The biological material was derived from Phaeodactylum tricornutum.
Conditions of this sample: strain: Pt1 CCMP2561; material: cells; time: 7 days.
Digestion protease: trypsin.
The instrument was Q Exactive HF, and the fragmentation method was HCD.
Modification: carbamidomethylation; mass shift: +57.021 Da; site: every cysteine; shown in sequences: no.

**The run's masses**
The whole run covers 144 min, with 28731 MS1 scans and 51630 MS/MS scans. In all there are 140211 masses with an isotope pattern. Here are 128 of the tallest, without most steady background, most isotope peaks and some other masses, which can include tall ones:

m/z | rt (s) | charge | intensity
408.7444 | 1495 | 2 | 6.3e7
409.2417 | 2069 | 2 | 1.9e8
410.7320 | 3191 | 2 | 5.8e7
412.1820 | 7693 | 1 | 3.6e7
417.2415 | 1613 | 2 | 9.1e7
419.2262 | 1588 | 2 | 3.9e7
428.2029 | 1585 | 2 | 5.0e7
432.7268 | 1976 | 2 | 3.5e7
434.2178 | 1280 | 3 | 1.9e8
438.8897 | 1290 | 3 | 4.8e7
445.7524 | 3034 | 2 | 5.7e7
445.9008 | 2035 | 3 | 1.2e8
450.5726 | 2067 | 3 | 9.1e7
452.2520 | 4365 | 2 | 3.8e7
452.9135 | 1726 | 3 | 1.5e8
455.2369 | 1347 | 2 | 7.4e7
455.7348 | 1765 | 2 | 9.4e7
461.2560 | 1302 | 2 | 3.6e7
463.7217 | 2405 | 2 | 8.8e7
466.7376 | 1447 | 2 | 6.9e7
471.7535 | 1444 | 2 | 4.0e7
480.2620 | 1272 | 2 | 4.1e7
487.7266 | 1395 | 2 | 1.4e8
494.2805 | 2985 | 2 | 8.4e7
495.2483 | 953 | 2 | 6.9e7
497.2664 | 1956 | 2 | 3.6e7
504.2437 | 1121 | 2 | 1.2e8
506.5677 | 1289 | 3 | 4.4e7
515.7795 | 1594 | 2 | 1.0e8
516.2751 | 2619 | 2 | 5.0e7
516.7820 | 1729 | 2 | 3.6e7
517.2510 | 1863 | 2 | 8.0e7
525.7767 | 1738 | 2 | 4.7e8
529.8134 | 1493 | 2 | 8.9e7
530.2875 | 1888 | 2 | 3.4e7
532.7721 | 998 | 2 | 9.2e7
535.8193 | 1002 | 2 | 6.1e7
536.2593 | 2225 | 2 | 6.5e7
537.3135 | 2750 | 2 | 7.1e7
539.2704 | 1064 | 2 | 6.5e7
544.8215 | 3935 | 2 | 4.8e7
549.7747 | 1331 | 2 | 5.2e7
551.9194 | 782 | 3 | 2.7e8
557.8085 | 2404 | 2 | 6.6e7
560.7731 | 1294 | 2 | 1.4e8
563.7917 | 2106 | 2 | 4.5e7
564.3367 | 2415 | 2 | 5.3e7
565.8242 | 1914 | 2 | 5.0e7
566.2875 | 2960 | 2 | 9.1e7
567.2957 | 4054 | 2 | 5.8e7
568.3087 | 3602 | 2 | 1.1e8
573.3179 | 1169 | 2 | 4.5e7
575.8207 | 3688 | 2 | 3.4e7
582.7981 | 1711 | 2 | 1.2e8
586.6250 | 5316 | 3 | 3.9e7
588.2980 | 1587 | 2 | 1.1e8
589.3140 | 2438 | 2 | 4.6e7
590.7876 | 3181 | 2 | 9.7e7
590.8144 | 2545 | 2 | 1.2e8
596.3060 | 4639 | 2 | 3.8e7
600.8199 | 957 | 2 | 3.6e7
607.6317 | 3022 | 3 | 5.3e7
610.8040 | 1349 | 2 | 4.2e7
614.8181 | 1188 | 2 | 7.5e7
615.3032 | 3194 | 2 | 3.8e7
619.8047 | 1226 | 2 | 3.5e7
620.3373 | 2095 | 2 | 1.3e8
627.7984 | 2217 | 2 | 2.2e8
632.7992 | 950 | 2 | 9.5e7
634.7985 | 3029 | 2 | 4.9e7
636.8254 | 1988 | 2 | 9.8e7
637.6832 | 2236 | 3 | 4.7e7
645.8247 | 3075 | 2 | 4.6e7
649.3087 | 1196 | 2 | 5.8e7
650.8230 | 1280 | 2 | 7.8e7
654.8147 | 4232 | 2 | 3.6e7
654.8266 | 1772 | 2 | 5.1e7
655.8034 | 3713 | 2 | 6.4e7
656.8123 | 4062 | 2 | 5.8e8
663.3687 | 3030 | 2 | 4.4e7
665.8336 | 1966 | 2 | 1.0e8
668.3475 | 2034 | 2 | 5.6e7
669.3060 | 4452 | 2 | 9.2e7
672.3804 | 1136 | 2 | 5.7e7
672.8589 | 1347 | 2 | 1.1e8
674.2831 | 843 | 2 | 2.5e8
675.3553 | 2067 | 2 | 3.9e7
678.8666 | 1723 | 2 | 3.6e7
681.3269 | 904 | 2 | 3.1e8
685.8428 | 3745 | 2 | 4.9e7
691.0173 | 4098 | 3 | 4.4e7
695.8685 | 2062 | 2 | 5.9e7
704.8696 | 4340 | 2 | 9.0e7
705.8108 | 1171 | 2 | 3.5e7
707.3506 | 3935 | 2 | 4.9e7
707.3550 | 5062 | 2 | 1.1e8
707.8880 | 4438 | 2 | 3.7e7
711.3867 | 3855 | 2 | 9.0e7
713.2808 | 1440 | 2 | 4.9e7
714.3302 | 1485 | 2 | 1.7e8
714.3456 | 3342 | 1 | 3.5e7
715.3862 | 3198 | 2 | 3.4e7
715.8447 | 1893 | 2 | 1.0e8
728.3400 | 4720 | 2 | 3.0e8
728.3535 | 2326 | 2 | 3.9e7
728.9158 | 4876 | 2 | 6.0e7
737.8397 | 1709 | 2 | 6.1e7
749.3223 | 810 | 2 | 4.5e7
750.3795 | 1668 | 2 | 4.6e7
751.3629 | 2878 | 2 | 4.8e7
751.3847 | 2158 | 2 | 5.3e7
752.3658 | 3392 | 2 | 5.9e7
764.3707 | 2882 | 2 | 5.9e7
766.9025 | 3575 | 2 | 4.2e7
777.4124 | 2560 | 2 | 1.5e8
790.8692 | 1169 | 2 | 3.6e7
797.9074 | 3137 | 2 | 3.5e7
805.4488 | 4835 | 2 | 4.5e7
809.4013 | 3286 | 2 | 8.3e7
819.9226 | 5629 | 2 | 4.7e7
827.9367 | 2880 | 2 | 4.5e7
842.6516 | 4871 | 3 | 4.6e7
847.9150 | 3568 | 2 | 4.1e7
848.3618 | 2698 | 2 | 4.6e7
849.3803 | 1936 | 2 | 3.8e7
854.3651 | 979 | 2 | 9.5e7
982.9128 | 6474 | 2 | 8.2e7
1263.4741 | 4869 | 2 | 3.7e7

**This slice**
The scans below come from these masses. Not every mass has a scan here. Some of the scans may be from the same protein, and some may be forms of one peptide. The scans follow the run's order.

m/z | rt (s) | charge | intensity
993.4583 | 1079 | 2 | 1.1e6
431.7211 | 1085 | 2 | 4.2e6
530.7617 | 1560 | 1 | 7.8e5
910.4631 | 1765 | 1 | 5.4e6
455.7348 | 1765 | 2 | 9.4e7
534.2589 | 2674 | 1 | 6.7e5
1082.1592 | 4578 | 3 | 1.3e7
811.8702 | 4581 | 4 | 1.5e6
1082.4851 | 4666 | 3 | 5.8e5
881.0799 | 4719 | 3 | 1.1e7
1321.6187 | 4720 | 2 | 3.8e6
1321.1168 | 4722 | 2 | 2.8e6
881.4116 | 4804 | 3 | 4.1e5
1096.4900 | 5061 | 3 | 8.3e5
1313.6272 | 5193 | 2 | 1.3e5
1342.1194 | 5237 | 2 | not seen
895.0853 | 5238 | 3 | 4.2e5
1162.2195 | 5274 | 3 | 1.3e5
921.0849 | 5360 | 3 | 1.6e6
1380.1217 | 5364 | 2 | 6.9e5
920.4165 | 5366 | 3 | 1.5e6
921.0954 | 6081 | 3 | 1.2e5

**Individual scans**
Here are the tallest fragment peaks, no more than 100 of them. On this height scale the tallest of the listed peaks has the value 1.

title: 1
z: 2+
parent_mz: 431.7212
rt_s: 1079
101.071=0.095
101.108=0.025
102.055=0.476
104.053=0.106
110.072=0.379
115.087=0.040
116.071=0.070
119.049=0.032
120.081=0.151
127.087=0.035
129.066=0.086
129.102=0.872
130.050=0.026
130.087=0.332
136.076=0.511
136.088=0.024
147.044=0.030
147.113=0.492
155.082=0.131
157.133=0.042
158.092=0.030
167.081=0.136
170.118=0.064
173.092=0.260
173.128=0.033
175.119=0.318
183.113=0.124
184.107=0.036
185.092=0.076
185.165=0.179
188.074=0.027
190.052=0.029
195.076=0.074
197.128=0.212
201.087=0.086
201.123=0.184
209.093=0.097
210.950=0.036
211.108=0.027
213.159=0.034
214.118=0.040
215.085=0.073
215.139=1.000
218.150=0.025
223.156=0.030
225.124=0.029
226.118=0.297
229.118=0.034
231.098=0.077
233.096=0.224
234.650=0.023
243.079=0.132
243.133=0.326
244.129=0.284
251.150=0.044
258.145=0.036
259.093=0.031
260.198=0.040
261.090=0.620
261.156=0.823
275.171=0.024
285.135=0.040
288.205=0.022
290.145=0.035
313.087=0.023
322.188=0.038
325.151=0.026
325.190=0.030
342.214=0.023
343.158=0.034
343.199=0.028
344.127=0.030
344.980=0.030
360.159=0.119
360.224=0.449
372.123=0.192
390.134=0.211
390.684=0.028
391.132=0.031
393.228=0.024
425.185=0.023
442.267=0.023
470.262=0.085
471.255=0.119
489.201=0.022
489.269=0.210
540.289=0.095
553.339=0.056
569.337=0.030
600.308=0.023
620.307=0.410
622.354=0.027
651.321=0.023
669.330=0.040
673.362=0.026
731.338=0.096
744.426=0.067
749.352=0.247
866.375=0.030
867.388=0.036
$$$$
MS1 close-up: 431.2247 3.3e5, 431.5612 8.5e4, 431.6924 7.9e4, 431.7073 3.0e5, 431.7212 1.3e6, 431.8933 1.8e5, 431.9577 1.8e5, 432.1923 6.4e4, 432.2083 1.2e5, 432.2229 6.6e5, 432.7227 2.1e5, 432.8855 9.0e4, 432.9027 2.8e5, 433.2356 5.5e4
Best match: IEMEVNK
Probability correct: 99%
Lower-ranked matches: -
Interpreted peaks:
215.139 a2
129.102 y1-H2O
261.156 y2
147.113 y1
102.055 immonium E
360.224 y3
620.307 y5
130.087 y1-NH3
243.133 b2
244.129 y2-NH3
749.352 y6
390.134 internal EME
489.269 y4
372.123 internal EME-H2O
360.159 internal MEV
471.255 y4-H2O
104.053 immonium M
731.338 y6-H2O
225.124 b2-H2O
343.199 y3-NH3
101.108 immonium K
342.214 y3-H2O
489.201 internal EMEV

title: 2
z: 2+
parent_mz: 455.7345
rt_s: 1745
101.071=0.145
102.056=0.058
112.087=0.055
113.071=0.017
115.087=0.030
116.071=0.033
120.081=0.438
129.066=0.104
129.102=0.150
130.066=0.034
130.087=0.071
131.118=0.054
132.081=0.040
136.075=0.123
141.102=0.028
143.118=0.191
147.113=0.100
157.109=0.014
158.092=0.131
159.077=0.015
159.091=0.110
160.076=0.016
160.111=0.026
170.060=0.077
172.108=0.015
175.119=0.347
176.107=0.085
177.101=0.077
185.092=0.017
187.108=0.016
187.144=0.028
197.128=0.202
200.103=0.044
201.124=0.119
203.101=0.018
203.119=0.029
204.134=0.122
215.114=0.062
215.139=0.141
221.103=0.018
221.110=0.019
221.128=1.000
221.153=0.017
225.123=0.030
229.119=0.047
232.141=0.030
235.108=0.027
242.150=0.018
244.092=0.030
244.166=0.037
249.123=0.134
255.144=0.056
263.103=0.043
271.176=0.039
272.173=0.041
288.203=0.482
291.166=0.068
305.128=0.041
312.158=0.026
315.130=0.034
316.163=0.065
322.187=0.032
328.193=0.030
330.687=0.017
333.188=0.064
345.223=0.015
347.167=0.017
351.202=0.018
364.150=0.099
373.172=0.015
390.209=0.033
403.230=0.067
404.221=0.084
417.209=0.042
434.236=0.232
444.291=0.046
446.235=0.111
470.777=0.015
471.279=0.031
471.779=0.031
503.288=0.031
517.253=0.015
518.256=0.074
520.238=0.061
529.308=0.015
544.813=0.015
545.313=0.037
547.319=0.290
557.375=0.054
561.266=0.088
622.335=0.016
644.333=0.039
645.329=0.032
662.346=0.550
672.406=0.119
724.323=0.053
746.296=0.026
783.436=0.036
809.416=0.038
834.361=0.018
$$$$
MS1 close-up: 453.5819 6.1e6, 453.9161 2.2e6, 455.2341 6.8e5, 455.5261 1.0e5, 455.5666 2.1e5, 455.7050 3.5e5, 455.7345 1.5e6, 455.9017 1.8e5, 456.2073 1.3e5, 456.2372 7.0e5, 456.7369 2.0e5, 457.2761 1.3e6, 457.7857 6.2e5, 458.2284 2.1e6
Best match: TFDITTGR
Probability correct: 99%
Lower-ranked matches: -
Interpreted peaks:
221.128 a2
662.346 y6
120.081 immonium F
175.119 y1
547.319 y5
434.236 y4
197.128 internal IT-H2O
215.139 internal IT
249.123 b2
158.092 y1-NH3
201.124 internal DI-CO
364.150 b3
316.163 y3-NH3
333.188 y3
215.114 y2-NH3
112.087 immonium R-NH3
229.119 internal DI
263.103 internal FD
417.209 y4-NH3
644.333 y6-H2O
809.416 y7
232.141 y2
187.144 internal IT-CO
235.108 internal FD-CO
203.101 internal TT
185.092 internal TT-H2O
159.077 internal TG
529.308 y5-H2O
157.109 y1-H2O

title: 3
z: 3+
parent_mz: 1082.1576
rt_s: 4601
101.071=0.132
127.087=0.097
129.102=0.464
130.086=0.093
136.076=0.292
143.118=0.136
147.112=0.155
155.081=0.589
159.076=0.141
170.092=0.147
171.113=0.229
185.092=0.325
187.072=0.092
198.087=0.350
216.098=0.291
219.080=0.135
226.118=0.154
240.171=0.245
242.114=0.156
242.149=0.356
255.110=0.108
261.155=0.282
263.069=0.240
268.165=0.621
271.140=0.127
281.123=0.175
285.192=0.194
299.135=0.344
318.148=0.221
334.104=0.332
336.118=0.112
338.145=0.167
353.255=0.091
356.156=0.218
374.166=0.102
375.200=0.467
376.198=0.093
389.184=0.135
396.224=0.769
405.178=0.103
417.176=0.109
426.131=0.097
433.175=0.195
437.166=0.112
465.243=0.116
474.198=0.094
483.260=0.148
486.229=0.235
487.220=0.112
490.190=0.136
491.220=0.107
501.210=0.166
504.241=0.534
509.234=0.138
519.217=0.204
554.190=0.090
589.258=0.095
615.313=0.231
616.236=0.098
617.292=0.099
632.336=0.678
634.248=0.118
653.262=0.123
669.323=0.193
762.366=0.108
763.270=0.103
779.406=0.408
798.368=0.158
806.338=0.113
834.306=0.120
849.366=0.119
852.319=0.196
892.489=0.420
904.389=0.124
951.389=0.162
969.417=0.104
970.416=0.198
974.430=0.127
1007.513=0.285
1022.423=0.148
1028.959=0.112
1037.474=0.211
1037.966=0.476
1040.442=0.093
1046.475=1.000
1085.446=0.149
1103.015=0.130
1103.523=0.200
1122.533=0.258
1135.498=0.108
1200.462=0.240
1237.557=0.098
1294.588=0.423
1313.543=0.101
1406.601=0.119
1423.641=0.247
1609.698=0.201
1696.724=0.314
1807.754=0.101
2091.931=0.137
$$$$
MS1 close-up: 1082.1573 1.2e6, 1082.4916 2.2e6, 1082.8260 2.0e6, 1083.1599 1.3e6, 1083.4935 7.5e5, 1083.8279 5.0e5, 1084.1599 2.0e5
Best match: GGTTGYDM(ox)AVALPGLQSGEEGDDDLFKENNK
Probability correct: 99%
Lower-ranked matches: -
Interpreted peaks:
1046.475 y19^2
396.224 internal PGLQ
632.336 y5
268.165 internal LPG
155.081 internal PG
504.241 y4
1037.966 y19-NH3^2
375.200 y3
129.102 y1-H2O
1294.588 y11
892.489 y7
779.406 y6
242.149 internal LQ
198.087 b3-H2O
299.135 b4-H2O
334.104 internal DM(ox)A
1696.724 y15
136.076 immonium Y
216.098 b3
1007.513 y8
261.155 y2
1122.533 y9
1423.641 y12
263.069 internal DM(ox)
486.229 y4-H2O
615.313 y5-NH3
171.113 internal AV
318.148 internal M(ox)AV
356.156 b5-H2O
1037.474 y19-H2O^2
519.217 b6-H2O
1609.698 y14
1103.523 y20^2 isotope
852.319 b9-H2O
433.175 internal DM(ox)AV
951.389 b10-H2O
147.112 y1
1022.423 b11-H2O
159.076 internal GT
2091.931 y19
143.118 internal AV-CO
219.080 internal M(ox)A
389.184 internal M(ox)AVA
101.071 immonium Q
1103.015 y20^2
904.389 y16-NH3^2
1406.601 y12-NH3
634.248 b7-H2O
487.220 y4-NH3
336.118 internal GYD
437.166 internal TGYD
1135.498 b12-H2O
374.166 b5
1807.754 y16-NH3
1237.557 y10
127.087 internal PG-CO
426.131 internal YDM(ox)
1040.442 b11
130.086 y1-NH3
187.072 internal GE

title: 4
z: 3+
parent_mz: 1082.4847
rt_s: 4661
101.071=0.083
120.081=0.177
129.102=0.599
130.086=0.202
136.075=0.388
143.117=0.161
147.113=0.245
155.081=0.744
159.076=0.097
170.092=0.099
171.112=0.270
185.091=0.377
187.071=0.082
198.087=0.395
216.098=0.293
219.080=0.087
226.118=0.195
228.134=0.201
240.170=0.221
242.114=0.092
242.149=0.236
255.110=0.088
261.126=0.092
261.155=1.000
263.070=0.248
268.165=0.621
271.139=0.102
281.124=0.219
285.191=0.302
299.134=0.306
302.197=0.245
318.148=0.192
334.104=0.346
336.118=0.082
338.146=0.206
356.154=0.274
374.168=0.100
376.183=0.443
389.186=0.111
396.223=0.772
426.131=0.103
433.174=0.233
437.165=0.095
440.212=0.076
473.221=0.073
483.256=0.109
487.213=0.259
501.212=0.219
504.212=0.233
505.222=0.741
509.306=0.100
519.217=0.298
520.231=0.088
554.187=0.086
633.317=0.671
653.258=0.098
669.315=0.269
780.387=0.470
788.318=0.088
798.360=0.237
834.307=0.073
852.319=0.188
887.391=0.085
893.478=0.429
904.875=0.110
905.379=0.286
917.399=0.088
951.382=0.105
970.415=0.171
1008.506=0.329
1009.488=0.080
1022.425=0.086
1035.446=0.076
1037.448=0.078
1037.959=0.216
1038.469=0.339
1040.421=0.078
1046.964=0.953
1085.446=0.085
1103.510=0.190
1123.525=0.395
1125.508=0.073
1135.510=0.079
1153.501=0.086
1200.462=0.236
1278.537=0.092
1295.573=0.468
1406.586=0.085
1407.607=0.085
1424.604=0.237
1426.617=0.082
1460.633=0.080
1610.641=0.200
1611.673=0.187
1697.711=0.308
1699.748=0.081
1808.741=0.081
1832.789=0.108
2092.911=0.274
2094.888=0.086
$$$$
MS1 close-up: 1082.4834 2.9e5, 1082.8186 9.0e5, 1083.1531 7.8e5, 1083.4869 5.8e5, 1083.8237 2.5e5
Against scan 3, the neutral mass is about 0.98 Da heavier. Recurring here: that scan's b3, b5, b11, y1 and y2. Moved by the same mass: scan 3's y3 to 376.183, y4 to 505.222, y5 to 633.317, y6 to 780.387, y7 to 893.478.
Best match: GGTTGYDM(ox)AVALPGLQSGEEGDDDLFKEN(deam)NK
Probability correct: 95%
Lower-ranked matches: -
Interpreted peaks:
261.155 y2
1046.964 y19^2
396.223 internal PGLQ
155.081 internal PG
505.222 y4
633.317 y5
268.165 internal LPG
129.102 y1-H2O
780.387 y6
1295.573 y11
376.183 y3
893.478 y7
198.087 b3-H2O
1123.525 y9
136.075 immonium Y
334.104 internal DM(ox)A
1038.469 y19-NH3^2
1008.506 y8
1697.711 y15
299.134 b4-H2O
519.217 b6-H2O
216.098 b3
2092.911 y19
356.154 b5-H2O
171.112 internal AV
487.213 y4-H2O
263.070 internal DM(ox)
147.113 y1
1424.604 y12
242.149 internal LQ
433.174 internal DM(ox)AV
1037.959 y19-H2O^2
130.086 y1-NH3
318.148 internal M(ox)AV
1103.510 y20^2
852.319 b9-H2O
120.081 immonium F
143.117 internal AV-CO
389.186 internal M(ox)AVA
904.875 y16-NH3^2
483.256 internal PGLQS
951.382 b10-H2O
426.131 internal YDM(ox)
374.168 b5
159.076 internal GT
437.165 internal TGYD
1278.537 y11-NH3
219.080 internal M(ox)A
1022.425 b11-H2O
1153.501 b12
1406.586 y12-H2O
1407.607 y12-NH3
101.071 immonium Q
187.071 internal GE
1426.617 b28-H2O^2
336.118 internal GYD
1808.741 y16-NH3
1135.510 b12-H2O
1040.421 b11

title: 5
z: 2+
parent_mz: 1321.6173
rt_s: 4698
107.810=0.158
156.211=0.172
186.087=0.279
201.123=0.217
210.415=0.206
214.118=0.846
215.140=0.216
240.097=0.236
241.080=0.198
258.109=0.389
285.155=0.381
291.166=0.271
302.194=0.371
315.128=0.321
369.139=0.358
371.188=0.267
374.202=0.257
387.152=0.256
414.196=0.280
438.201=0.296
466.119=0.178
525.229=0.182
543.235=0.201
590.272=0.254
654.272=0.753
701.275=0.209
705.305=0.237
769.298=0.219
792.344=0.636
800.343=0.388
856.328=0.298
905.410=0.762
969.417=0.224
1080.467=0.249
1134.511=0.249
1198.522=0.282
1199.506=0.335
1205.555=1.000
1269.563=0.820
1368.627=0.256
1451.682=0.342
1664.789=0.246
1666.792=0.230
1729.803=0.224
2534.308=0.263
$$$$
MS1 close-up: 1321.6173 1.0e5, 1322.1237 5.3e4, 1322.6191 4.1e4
Best match: VNAEEQEIGGVFVATQLSDTDM(ox)GSK via the M+1 peak
Probability correct: 99%
Lower-ranked matches: -
Interpreted peaks:
1205.555 y23-H2O^2
214.118 b2
1269.563 y12
654.272 y6
258.109 internal EQ
800.343 b7
285.155 b3
369.139 internal EEQ-H2O
315.128 internal NAE
856.328 y8
438.201 y4
1198.522 y11
414.196 b4
186.087 internal NA
291.166 y3
371.188 internal QEI
374.202 y4-CH4SO
1368.627 y13
387.152 internal EEQ
590.272 y6-CH4SO
705.305 y7-CH4SO
240.097 internal EQ-H2O
969.417 y9
769.298 y7
201.123 internal LS
543.235 b5
525.229 b5-H2O

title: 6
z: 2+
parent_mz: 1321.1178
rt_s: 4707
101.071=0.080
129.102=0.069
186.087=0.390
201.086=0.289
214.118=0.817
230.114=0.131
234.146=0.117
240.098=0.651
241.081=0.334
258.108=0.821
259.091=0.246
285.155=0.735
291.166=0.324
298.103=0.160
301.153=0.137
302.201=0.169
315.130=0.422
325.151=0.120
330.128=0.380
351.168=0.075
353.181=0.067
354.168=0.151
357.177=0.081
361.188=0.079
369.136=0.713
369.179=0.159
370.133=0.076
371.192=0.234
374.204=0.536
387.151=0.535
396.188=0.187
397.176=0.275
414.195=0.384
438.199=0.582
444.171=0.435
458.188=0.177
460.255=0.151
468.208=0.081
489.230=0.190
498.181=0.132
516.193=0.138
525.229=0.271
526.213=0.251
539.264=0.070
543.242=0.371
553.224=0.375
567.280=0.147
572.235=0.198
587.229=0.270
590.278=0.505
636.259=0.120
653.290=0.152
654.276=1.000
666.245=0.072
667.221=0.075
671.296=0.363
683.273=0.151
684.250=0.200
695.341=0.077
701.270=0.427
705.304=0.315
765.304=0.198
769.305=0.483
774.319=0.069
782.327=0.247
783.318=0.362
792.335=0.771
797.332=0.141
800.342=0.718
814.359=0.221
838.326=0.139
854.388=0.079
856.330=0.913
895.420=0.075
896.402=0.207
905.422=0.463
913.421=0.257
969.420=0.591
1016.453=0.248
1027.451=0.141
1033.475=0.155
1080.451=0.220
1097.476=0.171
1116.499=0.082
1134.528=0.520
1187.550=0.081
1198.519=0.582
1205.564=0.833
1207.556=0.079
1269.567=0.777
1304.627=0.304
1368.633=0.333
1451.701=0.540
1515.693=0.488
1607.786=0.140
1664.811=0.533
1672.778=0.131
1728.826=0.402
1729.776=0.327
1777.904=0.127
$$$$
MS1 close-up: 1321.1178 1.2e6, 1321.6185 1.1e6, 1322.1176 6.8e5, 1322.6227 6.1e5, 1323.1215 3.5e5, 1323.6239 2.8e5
Best match: VNAEEQEIGGVFVATQLSDTDM(ox)GSK
Probability correct: 99%
Lower-ranked matches: -
Interpreted peaks:
654.276 y6
856.330 y8
1205.564 y23-H2O^2
258.108 internal EQ
214.118 b2
1269.567 y12
792.335 y8-CH4SO
285.155 b3
800.342 b7
240.098 internal EQ-H2O
969.420 y9
438.199 y4
1198.519 y11
1451.701 y14-CH4SO
374.204 y4-CH4SO
387.151 internal EEQ
1664.811 y17-CH4SO
1134.528 y11-CH4SO
590.278 y6-CH4SO
1515.693 y14
769.305 y7
905.422 y9-CH4SO
444.171 internal NAEE
315.130 internal NAE
1728.826 y17
186.087 internal NA
414.195 b4
330.128 internal AEE
553.224 y5
543.242 b5
671.296 b6
783.318 b7-NH3
241.081 internal EE-H2O
1368.633 y13
291.166 y3
705.304 y7-CH4SO
1304.627 y13-CH4SO
201.086 internal AE
397.176 b4-NH3
525.229 b5-H2O
913.421 b8
526.213 b5-NH3
782.327 b7-H2O
259.091 internal EE
371.192 internal QEI
1080.451 y10-NH3
896.402 b8-NH3
489.230 y5-CH4SO
396.188 b4-H2O
458.188 internal AEEQ
1097.476 y10
1033.475 y10-CH4SO
653.290 b6-H2O
1027.451 b10
1607.786 y16-CH4SO
838.326 y8-H2O
516.193 internal EEQE
301.153 internal ATQ
230.114 internal TQ
1777.904 y18-CH4SO
636.259 y6-H2O
234.146 y2
357.177 internal EIGG
101.071 immonium Q
361.188 internal GGVF
895.420 b8-H2O
129.102 y1-H2O
353.181 internal QEI-H2O

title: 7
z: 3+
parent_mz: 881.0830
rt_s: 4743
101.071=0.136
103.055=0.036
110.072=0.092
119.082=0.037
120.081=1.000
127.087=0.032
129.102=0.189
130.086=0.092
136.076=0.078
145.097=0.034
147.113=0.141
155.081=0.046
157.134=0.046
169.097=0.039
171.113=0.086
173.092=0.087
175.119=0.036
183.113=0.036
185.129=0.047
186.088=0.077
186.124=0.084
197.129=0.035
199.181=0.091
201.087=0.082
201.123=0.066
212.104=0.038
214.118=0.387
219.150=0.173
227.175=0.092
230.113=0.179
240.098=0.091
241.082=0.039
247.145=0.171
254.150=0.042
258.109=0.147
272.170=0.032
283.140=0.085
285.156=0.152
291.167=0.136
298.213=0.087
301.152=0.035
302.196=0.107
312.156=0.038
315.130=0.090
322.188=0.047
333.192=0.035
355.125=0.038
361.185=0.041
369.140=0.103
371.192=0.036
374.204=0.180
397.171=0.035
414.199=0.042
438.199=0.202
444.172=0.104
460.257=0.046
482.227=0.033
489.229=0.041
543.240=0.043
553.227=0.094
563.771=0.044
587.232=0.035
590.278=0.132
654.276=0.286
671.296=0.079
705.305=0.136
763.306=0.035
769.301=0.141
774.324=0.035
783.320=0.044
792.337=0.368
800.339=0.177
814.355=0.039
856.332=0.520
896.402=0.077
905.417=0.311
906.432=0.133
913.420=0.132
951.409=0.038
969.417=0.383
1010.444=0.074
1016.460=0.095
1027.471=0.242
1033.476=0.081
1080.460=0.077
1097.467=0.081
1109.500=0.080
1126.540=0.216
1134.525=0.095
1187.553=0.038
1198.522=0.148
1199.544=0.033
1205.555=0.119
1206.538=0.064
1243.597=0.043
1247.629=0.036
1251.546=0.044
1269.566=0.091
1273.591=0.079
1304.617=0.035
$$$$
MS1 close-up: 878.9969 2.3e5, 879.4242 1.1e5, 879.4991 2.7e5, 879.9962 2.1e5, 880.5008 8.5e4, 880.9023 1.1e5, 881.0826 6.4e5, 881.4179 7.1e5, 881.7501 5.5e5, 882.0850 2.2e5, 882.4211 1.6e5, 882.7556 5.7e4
Same neutral mass as scan 6, in a different charge state. The peaks in common include scan 6's y5, y6, y7, y8, y9, y10, y11 and y12.
Best match: VNAEEQEIGGVFVATQLSDTDM(ox)GSK
Probability correct: 99%
Lower-ranked matches: -
Interpreted peaks:
120.081 immonium F
856.332 y8
214.118 b2
969.417 y9
792.337 y8-CH4SO
905.417 y9-CH4SO
654.276 y6
1027.471 b10
1126.540 b11
438.199 y4
129.102 y1-H2O
374.204 y4-CH4SO
230.113 internal TQ
800.339 b7
219.150 internal VF-CO
247.145 internal VF
285.156 b3
1198.522 y11
258.109 internal EQ
147.113 y1
769.301 y7
291.167 y3
101.071 immonium Q
705.305 y7-CH4SO
913.420 b8
590.278 y6-CH4SO
1205.555 y23-H2O^2
444.172 internal NAEE
1134.525 y11-CH4SO
553.227 y5
130.086 y1-NH3
1269.566 y12
240.098 internal EQ-H2O
315.130 internal NAE
173.092 internal AT
171.113 internal IG
283.140 internal ATQ-H2O
186.124 a2
201.087 internal AE
1033.476 y10-CH4SO
1097.467 y10
1109.500 b11-NH3
671.296 b6
1273.591 b12
896.402 b8-NH3
186.088 internal NA
1080.460 y10-NH3
1010.444 b10-NH3
201.123 internal LS
155.081 internal AT-H2O
1251.546 y12-H2O
783.320 b7-NH3
543.240 b5
414.199 b4
489.229 y5-CH4SO
361.185 internal GGVF
212.104 internal TQ-H2O
951.409 y9-H2O
183.113 internal LS-H2O
371.192 internal QEI
301.152 internal ATQ
397.171 b4-NH3
145.097 internal AT-CO

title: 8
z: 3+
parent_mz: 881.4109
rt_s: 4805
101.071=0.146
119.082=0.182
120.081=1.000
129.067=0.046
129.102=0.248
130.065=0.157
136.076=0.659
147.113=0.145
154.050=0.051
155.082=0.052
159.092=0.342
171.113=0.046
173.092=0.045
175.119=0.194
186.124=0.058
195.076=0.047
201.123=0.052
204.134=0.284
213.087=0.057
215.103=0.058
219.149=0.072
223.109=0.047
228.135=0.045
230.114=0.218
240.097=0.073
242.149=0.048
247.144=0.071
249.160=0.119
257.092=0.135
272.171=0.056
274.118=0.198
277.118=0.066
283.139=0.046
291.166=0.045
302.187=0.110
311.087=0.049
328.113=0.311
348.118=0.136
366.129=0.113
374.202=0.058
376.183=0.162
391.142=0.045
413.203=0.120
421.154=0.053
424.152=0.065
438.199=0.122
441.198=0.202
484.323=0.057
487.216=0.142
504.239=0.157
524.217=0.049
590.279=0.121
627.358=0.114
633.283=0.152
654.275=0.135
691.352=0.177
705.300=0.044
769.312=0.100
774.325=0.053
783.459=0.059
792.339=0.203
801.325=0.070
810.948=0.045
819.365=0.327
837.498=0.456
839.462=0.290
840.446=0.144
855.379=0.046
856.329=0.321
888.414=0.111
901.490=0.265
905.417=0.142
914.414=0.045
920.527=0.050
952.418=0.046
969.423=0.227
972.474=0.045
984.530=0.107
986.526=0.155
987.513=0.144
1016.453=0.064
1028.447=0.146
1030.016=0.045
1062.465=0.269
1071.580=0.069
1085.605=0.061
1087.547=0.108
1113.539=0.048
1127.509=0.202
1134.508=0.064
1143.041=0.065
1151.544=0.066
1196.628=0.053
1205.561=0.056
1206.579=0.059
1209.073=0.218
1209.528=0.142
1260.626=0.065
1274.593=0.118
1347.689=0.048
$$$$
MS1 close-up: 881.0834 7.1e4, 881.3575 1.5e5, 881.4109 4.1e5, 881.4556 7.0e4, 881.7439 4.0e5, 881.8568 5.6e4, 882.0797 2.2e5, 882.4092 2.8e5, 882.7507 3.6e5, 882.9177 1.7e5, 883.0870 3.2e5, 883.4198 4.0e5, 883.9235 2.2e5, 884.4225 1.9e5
Relative to scan 7, this peptide measures about 0.98 Da heavier. The peaks in common include scan 7's y1, y3, y4, y6, y7, y8 and y9. Moved by the same mass: that scan's b2 to 215.103, b7 to 801.325, b8 to 914.414, b10 to 1028.447, b11 to 1127.509.
Best match: VN(deam)AEEQEIGGVFVATQLSDTDM(ox)GSK
Probability correct: 95%
Lower-ranked matches: -
Interpreted peaks:
120.081 immonium F
856.329 y8
129.102 y1-H2O
969.423 y9
792.339 y8-CH4SO
1127.509 b11
101.071 immonium Q
1028.447 b10
147.113 y1
905.417 y9-CH4SO
654.275 y6
438.199 y4
590.279 y6-CH4SO
1274.593 b12
769.312 y7
801.325 b7
277.118 y5^2
215.103 b2
374.202 y4-CH4SO
1205.561 y23-H2O^2
291.166 y3
914.414 b8
228.135 internal IGG
705.300 y7-CH4SO

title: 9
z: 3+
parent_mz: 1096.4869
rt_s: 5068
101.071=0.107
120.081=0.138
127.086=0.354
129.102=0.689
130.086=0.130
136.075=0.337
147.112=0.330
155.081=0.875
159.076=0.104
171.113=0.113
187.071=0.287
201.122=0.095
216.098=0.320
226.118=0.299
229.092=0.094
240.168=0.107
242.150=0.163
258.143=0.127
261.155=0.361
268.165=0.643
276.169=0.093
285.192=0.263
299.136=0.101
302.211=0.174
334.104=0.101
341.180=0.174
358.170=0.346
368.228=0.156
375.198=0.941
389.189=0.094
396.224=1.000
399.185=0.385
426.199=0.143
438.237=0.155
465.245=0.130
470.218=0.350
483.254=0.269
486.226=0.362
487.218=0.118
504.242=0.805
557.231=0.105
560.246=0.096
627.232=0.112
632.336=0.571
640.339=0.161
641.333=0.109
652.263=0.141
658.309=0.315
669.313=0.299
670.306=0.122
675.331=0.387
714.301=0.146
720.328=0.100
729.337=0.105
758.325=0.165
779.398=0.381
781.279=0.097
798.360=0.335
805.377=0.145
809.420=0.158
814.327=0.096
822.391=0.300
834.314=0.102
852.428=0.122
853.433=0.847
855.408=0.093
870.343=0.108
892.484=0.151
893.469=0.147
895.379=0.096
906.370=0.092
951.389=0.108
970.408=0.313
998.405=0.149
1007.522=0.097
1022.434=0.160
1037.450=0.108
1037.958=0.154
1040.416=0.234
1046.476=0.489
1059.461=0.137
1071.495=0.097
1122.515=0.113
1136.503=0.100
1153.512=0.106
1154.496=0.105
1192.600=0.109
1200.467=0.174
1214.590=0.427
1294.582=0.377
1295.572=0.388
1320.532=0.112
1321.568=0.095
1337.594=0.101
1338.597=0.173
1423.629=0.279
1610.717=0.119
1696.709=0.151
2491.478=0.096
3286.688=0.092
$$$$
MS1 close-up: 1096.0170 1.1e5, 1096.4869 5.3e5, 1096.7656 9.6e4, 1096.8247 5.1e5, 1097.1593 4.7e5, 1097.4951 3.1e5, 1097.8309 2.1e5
Best match: unidentified

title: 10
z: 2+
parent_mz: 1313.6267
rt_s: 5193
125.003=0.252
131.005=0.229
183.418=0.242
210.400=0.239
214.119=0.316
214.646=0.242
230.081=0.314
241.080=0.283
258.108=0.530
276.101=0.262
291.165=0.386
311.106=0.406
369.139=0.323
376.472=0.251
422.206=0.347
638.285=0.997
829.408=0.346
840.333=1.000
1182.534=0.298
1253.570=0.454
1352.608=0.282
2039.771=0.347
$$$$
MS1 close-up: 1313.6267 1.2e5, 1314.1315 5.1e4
Best match: VNAEEQEIGGVFVATQLSDTDMGSK via the M+1 peak
Probability correct: 90%
Lower-ranked matches: -
Interpreted peaks:
840.333 y8
638.285 y6
258.108 internal EQ
1253.570 y12
291.165 y3
422.206 y4
214.119 b2
1182.534 y11
276.101 internal MGS

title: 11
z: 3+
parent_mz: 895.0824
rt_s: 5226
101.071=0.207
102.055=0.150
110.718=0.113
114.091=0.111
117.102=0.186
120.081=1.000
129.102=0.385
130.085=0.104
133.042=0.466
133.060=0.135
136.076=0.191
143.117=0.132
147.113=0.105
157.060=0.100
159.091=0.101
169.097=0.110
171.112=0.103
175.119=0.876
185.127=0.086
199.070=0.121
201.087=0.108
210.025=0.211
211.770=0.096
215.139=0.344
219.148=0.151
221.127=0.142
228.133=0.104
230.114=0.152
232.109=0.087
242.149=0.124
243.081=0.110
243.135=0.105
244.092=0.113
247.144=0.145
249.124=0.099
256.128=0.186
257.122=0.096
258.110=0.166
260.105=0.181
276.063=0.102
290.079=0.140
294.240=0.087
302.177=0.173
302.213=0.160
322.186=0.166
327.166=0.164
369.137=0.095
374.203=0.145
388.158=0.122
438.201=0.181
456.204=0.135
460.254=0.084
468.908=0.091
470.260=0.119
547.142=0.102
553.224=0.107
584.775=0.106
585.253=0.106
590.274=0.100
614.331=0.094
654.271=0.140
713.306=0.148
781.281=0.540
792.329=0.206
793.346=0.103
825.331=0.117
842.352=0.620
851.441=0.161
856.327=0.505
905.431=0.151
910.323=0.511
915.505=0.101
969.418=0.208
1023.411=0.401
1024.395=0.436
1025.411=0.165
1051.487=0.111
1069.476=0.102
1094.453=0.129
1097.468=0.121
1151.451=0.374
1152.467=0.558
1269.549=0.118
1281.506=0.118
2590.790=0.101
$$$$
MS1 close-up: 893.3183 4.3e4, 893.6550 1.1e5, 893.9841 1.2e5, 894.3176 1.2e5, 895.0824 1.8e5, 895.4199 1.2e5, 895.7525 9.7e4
Compared with scan 7, the neutral mass is about 42.00 Da heavier. Shared peaks include scan 7's y1, y4, y5, y6, y8, y9, y10 and y12. Shifted by that mass: that scan's b4 to 456.204, b6 to 713.306, b7 to 842.352, b10 to 1069.476.
Best match: (ac)-VNAEEQEIGGVFVATQLSDTDM(ox)GSK
Probability correct: 90%
Lower-ranked matches: -
Interpreted peaks:
120.081 immonium F
842.352 b7
856.327 y8
129.102 y1-H2O
969.418 y9
101.071 immonium Q
792.329 y8-CH4SO
256.128 b2
438.201 y4
327.166 b3
102.055 immonium E
713.306 b6
374.203 y4-CH4SO
654.271 y6
456.204 b4
1097.468 y10
1269.549 y12
825.331 b7-NH3
114.091 a1
1051.487 b10-H2O
553.224 y5
585.253 b5
147.113 y1
130.085 y1-NH3
228.133 a2
1069.476 b10
590.274 y6-CH4SO

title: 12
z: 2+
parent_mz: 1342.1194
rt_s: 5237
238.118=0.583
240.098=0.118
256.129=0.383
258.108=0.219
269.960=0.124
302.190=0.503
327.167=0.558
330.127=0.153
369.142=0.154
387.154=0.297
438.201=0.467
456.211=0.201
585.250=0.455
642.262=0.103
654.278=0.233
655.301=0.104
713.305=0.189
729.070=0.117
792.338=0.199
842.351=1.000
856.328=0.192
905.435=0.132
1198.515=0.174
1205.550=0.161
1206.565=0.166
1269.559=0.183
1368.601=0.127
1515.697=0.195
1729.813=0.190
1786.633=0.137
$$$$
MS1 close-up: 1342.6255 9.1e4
Same neutral mass as scan 11, at another charge and at about the same time. The peaks in common include scan 11's b4, b5, b6, b7, y4, y6, y8 and y12.
Best match: (ac)-VNAEEQEIGGVFVATQLSDTDM(ox)GSK
Probability correct: 90%
Lower-ranked matches: -
Interpreted peaks:
842.351 b7
238.118 b2-H2O
327.167 b3
438.201 y4
585.250 b5
256.129 b2
654.278 y6
258.108 internal EQ
456.211 b4
792.338 y8-CH4SO
1515.697 y14
856.328 y8
713.305 b6
1269.559 y12
1198.515 y11
1205.550 y23-H2O^2
330.127 internal AEE
240.098 internal EQ-H2O

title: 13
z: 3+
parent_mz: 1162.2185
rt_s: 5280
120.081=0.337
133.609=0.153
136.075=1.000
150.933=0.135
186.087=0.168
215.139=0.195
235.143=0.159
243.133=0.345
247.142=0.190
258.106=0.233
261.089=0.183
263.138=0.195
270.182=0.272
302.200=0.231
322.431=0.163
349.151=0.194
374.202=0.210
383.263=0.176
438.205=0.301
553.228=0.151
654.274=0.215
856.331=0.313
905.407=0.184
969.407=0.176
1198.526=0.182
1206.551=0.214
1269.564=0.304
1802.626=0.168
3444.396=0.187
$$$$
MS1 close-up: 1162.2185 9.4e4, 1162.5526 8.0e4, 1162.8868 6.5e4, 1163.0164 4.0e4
Compared with scan 7, this peptide measures about 843.41 Da heavier. Shared peaks include that scan's y4, y5, y6, y8, y9, y11 and y12.
Best match: IEMEVNKVNAEEQEIGGVFVATQLSDTDM(ox)GSK
Probability correct: 90%
Lower-ranked matches: -
Interpreted peaks:
243.133 b2
120.081 immonium F
856.331 y8
1269.564 y12
438.205 y4
654.274 y6
374.202 y4-CH4SO
215.139 a2
1198.526 y11
969.407 y9
553.228 y5

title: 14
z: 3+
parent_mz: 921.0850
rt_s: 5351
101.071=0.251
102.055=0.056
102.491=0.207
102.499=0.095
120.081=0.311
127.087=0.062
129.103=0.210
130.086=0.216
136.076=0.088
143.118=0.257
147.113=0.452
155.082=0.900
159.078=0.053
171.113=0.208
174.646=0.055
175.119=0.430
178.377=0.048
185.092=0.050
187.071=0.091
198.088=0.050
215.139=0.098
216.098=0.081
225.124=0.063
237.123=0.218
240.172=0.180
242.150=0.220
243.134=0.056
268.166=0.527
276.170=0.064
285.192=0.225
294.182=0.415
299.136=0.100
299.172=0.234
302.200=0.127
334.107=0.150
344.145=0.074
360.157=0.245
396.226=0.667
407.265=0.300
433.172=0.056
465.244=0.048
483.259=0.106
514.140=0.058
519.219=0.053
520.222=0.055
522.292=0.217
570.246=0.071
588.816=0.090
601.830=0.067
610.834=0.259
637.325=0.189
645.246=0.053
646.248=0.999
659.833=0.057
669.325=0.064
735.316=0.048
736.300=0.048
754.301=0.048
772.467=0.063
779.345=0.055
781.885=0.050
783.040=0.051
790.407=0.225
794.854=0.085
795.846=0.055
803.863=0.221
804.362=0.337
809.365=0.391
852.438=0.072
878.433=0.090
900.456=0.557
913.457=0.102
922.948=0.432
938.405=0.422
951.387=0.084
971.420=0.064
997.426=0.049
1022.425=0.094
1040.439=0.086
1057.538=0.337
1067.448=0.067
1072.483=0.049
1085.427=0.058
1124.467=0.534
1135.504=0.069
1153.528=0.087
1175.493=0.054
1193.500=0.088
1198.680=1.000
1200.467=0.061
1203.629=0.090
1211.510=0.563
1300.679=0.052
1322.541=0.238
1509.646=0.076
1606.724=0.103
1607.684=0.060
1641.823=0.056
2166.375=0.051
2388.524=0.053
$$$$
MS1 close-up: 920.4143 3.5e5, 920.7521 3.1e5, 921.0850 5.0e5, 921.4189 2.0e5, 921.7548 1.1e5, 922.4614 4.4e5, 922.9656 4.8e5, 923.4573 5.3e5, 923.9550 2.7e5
Best match: GGTTGYDM(ox)AVALPGLQSGEEGDDDLFK via the M+2 peak
Probability correct: 99%
Lower-ranked matches: -
Interpreted peaks:
396.226 internal PGLQ
1211.510 y11
1124.467 y10
268.166 internal LPG
147.113 y1
938.405 y8
294.182 y2
809.365 y7
804.362 y15^2 isotope
120.081 immonium F
407.265 y3
101.071 immonium Q
1322.541 y12-NH3
299.172 internal GLQ
803.863 y15^2
242.150 internal AVA
522.292 y4
130.086 y1-NH3
129.103 y1-H2O
637.325 y5
334.107 internal DM(ox)A
483.259 internal PGLQS
1606.724 y15
299.136 b4-H2O
1022.425 b11-H2O
136.076 immonium Y
1193.500 y11-H2O
1153.528 b12
1040.439 b11
794.854 y15-H2O^2
951.387 b10-H2O
216.098 b3
1509.646 y14
344.145 internal DDL
1135.504 b12-H2O
1067.448 y9
276.170 y2-H2O
433.172 internal DM(ox)AV
102.055 immonium E
520.222 b6-H2O isotope
519.219 b6-H2O
198.088 b3-H2O
735.316 y6-NH3

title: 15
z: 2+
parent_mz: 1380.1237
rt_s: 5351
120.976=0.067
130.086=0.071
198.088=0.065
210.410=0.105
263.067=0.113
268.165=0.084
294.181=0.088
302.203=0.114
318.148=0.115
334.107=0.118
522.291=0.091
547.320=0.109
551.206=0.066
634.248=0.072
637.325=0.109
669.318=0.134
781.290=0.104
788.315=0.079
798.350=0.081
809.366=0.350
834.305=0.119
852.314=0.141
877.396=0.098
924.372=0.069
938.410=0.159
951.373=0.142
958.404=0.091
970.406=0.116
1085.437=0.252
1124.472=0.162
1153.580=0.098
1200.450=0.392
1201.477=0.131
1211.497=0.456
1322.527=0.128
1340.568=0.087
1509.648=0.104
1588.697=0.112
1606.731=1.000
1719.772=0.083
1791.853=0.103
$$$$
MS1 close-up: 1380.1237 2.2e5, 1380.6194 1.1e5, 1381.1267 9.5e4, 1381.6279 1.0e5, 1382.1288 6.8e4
Compared with scan 3, the neutral mass is about 485.22 Da lighter. Moved by the same mass: scan 3's y6 to 294.181 (y2 here), y8 to 522.291 (y4 here), y9 to 637.325 (y5 here), y11 to 809.366 (y7 here), y12 to 938.410 (y8 here).
Best match: GGTTGYDM(ox)AVALPGLQSGEEGDDDLFK
Probability correct: 90%
Lower-ranked matches: -
Interpreted peaks:
1606.731 y15
1211.497 y11
809.366 y7
1124.472 y10
938.410 y8
951.373 b10-H2O
852.314 b9-H2O
1322.527 y12-NH3
334.107 internal DM(ox)A
318.148 internal M(ox)AV
263.067 internal DM(ox)
1588.697 y15-H2O
637.325 y5
1509.648 y14
781.290 b8-H2O
522.291 y4
294.181 y2
268.165 internal LPG
634.248 b7-H2O
130.086 y1-NH3
198.088 b3-H2O

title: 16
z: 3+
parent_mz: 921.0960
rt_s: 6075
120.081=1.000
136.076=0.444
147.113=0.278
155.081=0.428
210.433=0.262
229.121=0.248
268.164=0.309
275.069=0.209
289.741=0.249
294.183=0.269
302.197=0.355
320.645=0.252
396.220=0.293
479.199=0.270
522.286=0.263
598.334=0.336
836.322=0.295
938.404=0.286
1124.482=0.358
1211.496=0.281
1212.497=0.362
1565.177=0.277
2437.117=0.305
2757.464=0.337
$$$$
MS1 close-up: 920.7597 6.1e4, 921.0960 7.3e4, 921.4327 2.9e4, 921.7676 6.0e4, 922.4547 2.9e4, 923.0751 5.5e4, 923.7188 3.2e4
Best match: GGTTGYDM(ox)AVALPGLQSGEEGDDDLFK via the M+2 peak
Probability correct: 55%
Lower-ranked matches: none of these, probability 45%
Interpreted peaks:
120.081 immonium F
136.076 immonium Y
1212.497 y11 isotope
1124.482 y10
268.164 internal LPG
938.404 y8
1211.496 y11
147.113 y1
294.183 y2
522.286 y4

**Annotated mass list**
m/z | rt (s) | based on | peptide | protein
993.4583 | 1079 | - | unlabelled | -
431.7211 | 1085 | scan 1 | IEMEVNK | PsbO
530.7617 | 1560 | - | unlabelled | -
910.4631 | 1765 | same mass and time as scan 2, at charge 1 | TFDITTGR | PsbO
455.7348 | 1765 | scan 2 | TFDITTGR | PsbO
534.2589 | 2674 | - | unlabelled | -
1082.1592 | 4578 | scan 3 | GGTTGYDM(ox)AVALPGLQSGEEGDDDLFKENNK | PsbO
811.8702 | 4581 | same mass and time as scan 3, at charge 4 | GGTTGYDM(ox)AVALPGLQSGEEGDDDLFKENNK | PsbO
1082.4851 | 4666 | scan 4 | GGTTGYDM(ox)AVALPGLQSGEEGDDDLFKEN(deam)NK | PsbO
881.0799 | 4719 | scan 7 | VNAEEQEIGGVFVATQLSDTDM(ox)GSK | PsbO
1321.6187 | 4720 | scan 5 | VNAEEQEIGGVFVATQLSDTDM(ox)GSK via the M+1 peak | PsbO
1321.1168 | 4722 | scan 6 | VNAEEQEIGGVFVATQLSDTDM(ox)GSK | PsbO
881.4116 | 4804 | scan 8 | VN(deam)AEEQEIGGVFVATQLSDTDM(ox)GSK | PsbO
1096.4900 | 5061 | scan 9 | unlabelled | -
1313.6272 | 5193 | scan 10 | VNAEEQEIGGVFVATQLSDTDMGSK via the M+1 peak | PsbO
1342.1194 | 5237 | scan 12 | (ac)-VNAEEQEIGGVFVATQLSDTDM(ox)GSK | PsbO
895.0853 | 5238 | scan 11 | (ac)-VNAEEQEIGGVFVATQLSDTDM(ox)GSK | PsbO
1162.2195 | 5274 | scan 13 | IEMEVNKVNAEEQEIGGVFVATQLSDTDM(ox)GSK | PsbO
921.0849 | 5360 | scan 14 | GGTTGYDM(ox)AVALPGLQSGEEGDDDLFK via the M+2 peak | PsbO
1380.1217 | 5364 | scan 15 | GGTTGYDM(ox)AVALPGLQSGEEGDDDLFK | PsbO
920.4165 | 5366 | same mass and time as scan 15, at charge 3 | GGTTGYDM(ox)AVALPGLQSGEEGDDDLFK | PsbO
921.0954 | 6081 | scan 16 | GGTTGYDM(ox)AVALPGLQSGEEGDDDLFK via the M+2 peak (uncertain) | PsbO, if the peptide is right

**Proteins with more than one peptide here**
- Scans 1, 2, 3, 4, 5, 6, 7, 8, 10, 11, 12, 13, 14 and 15: 6 peptides of Oxygen-evolving enhancer protein 1 (PsbO, Q84XB9). These scans cover residues 222-292 of its 308 residues. Scan 16 may belong here too.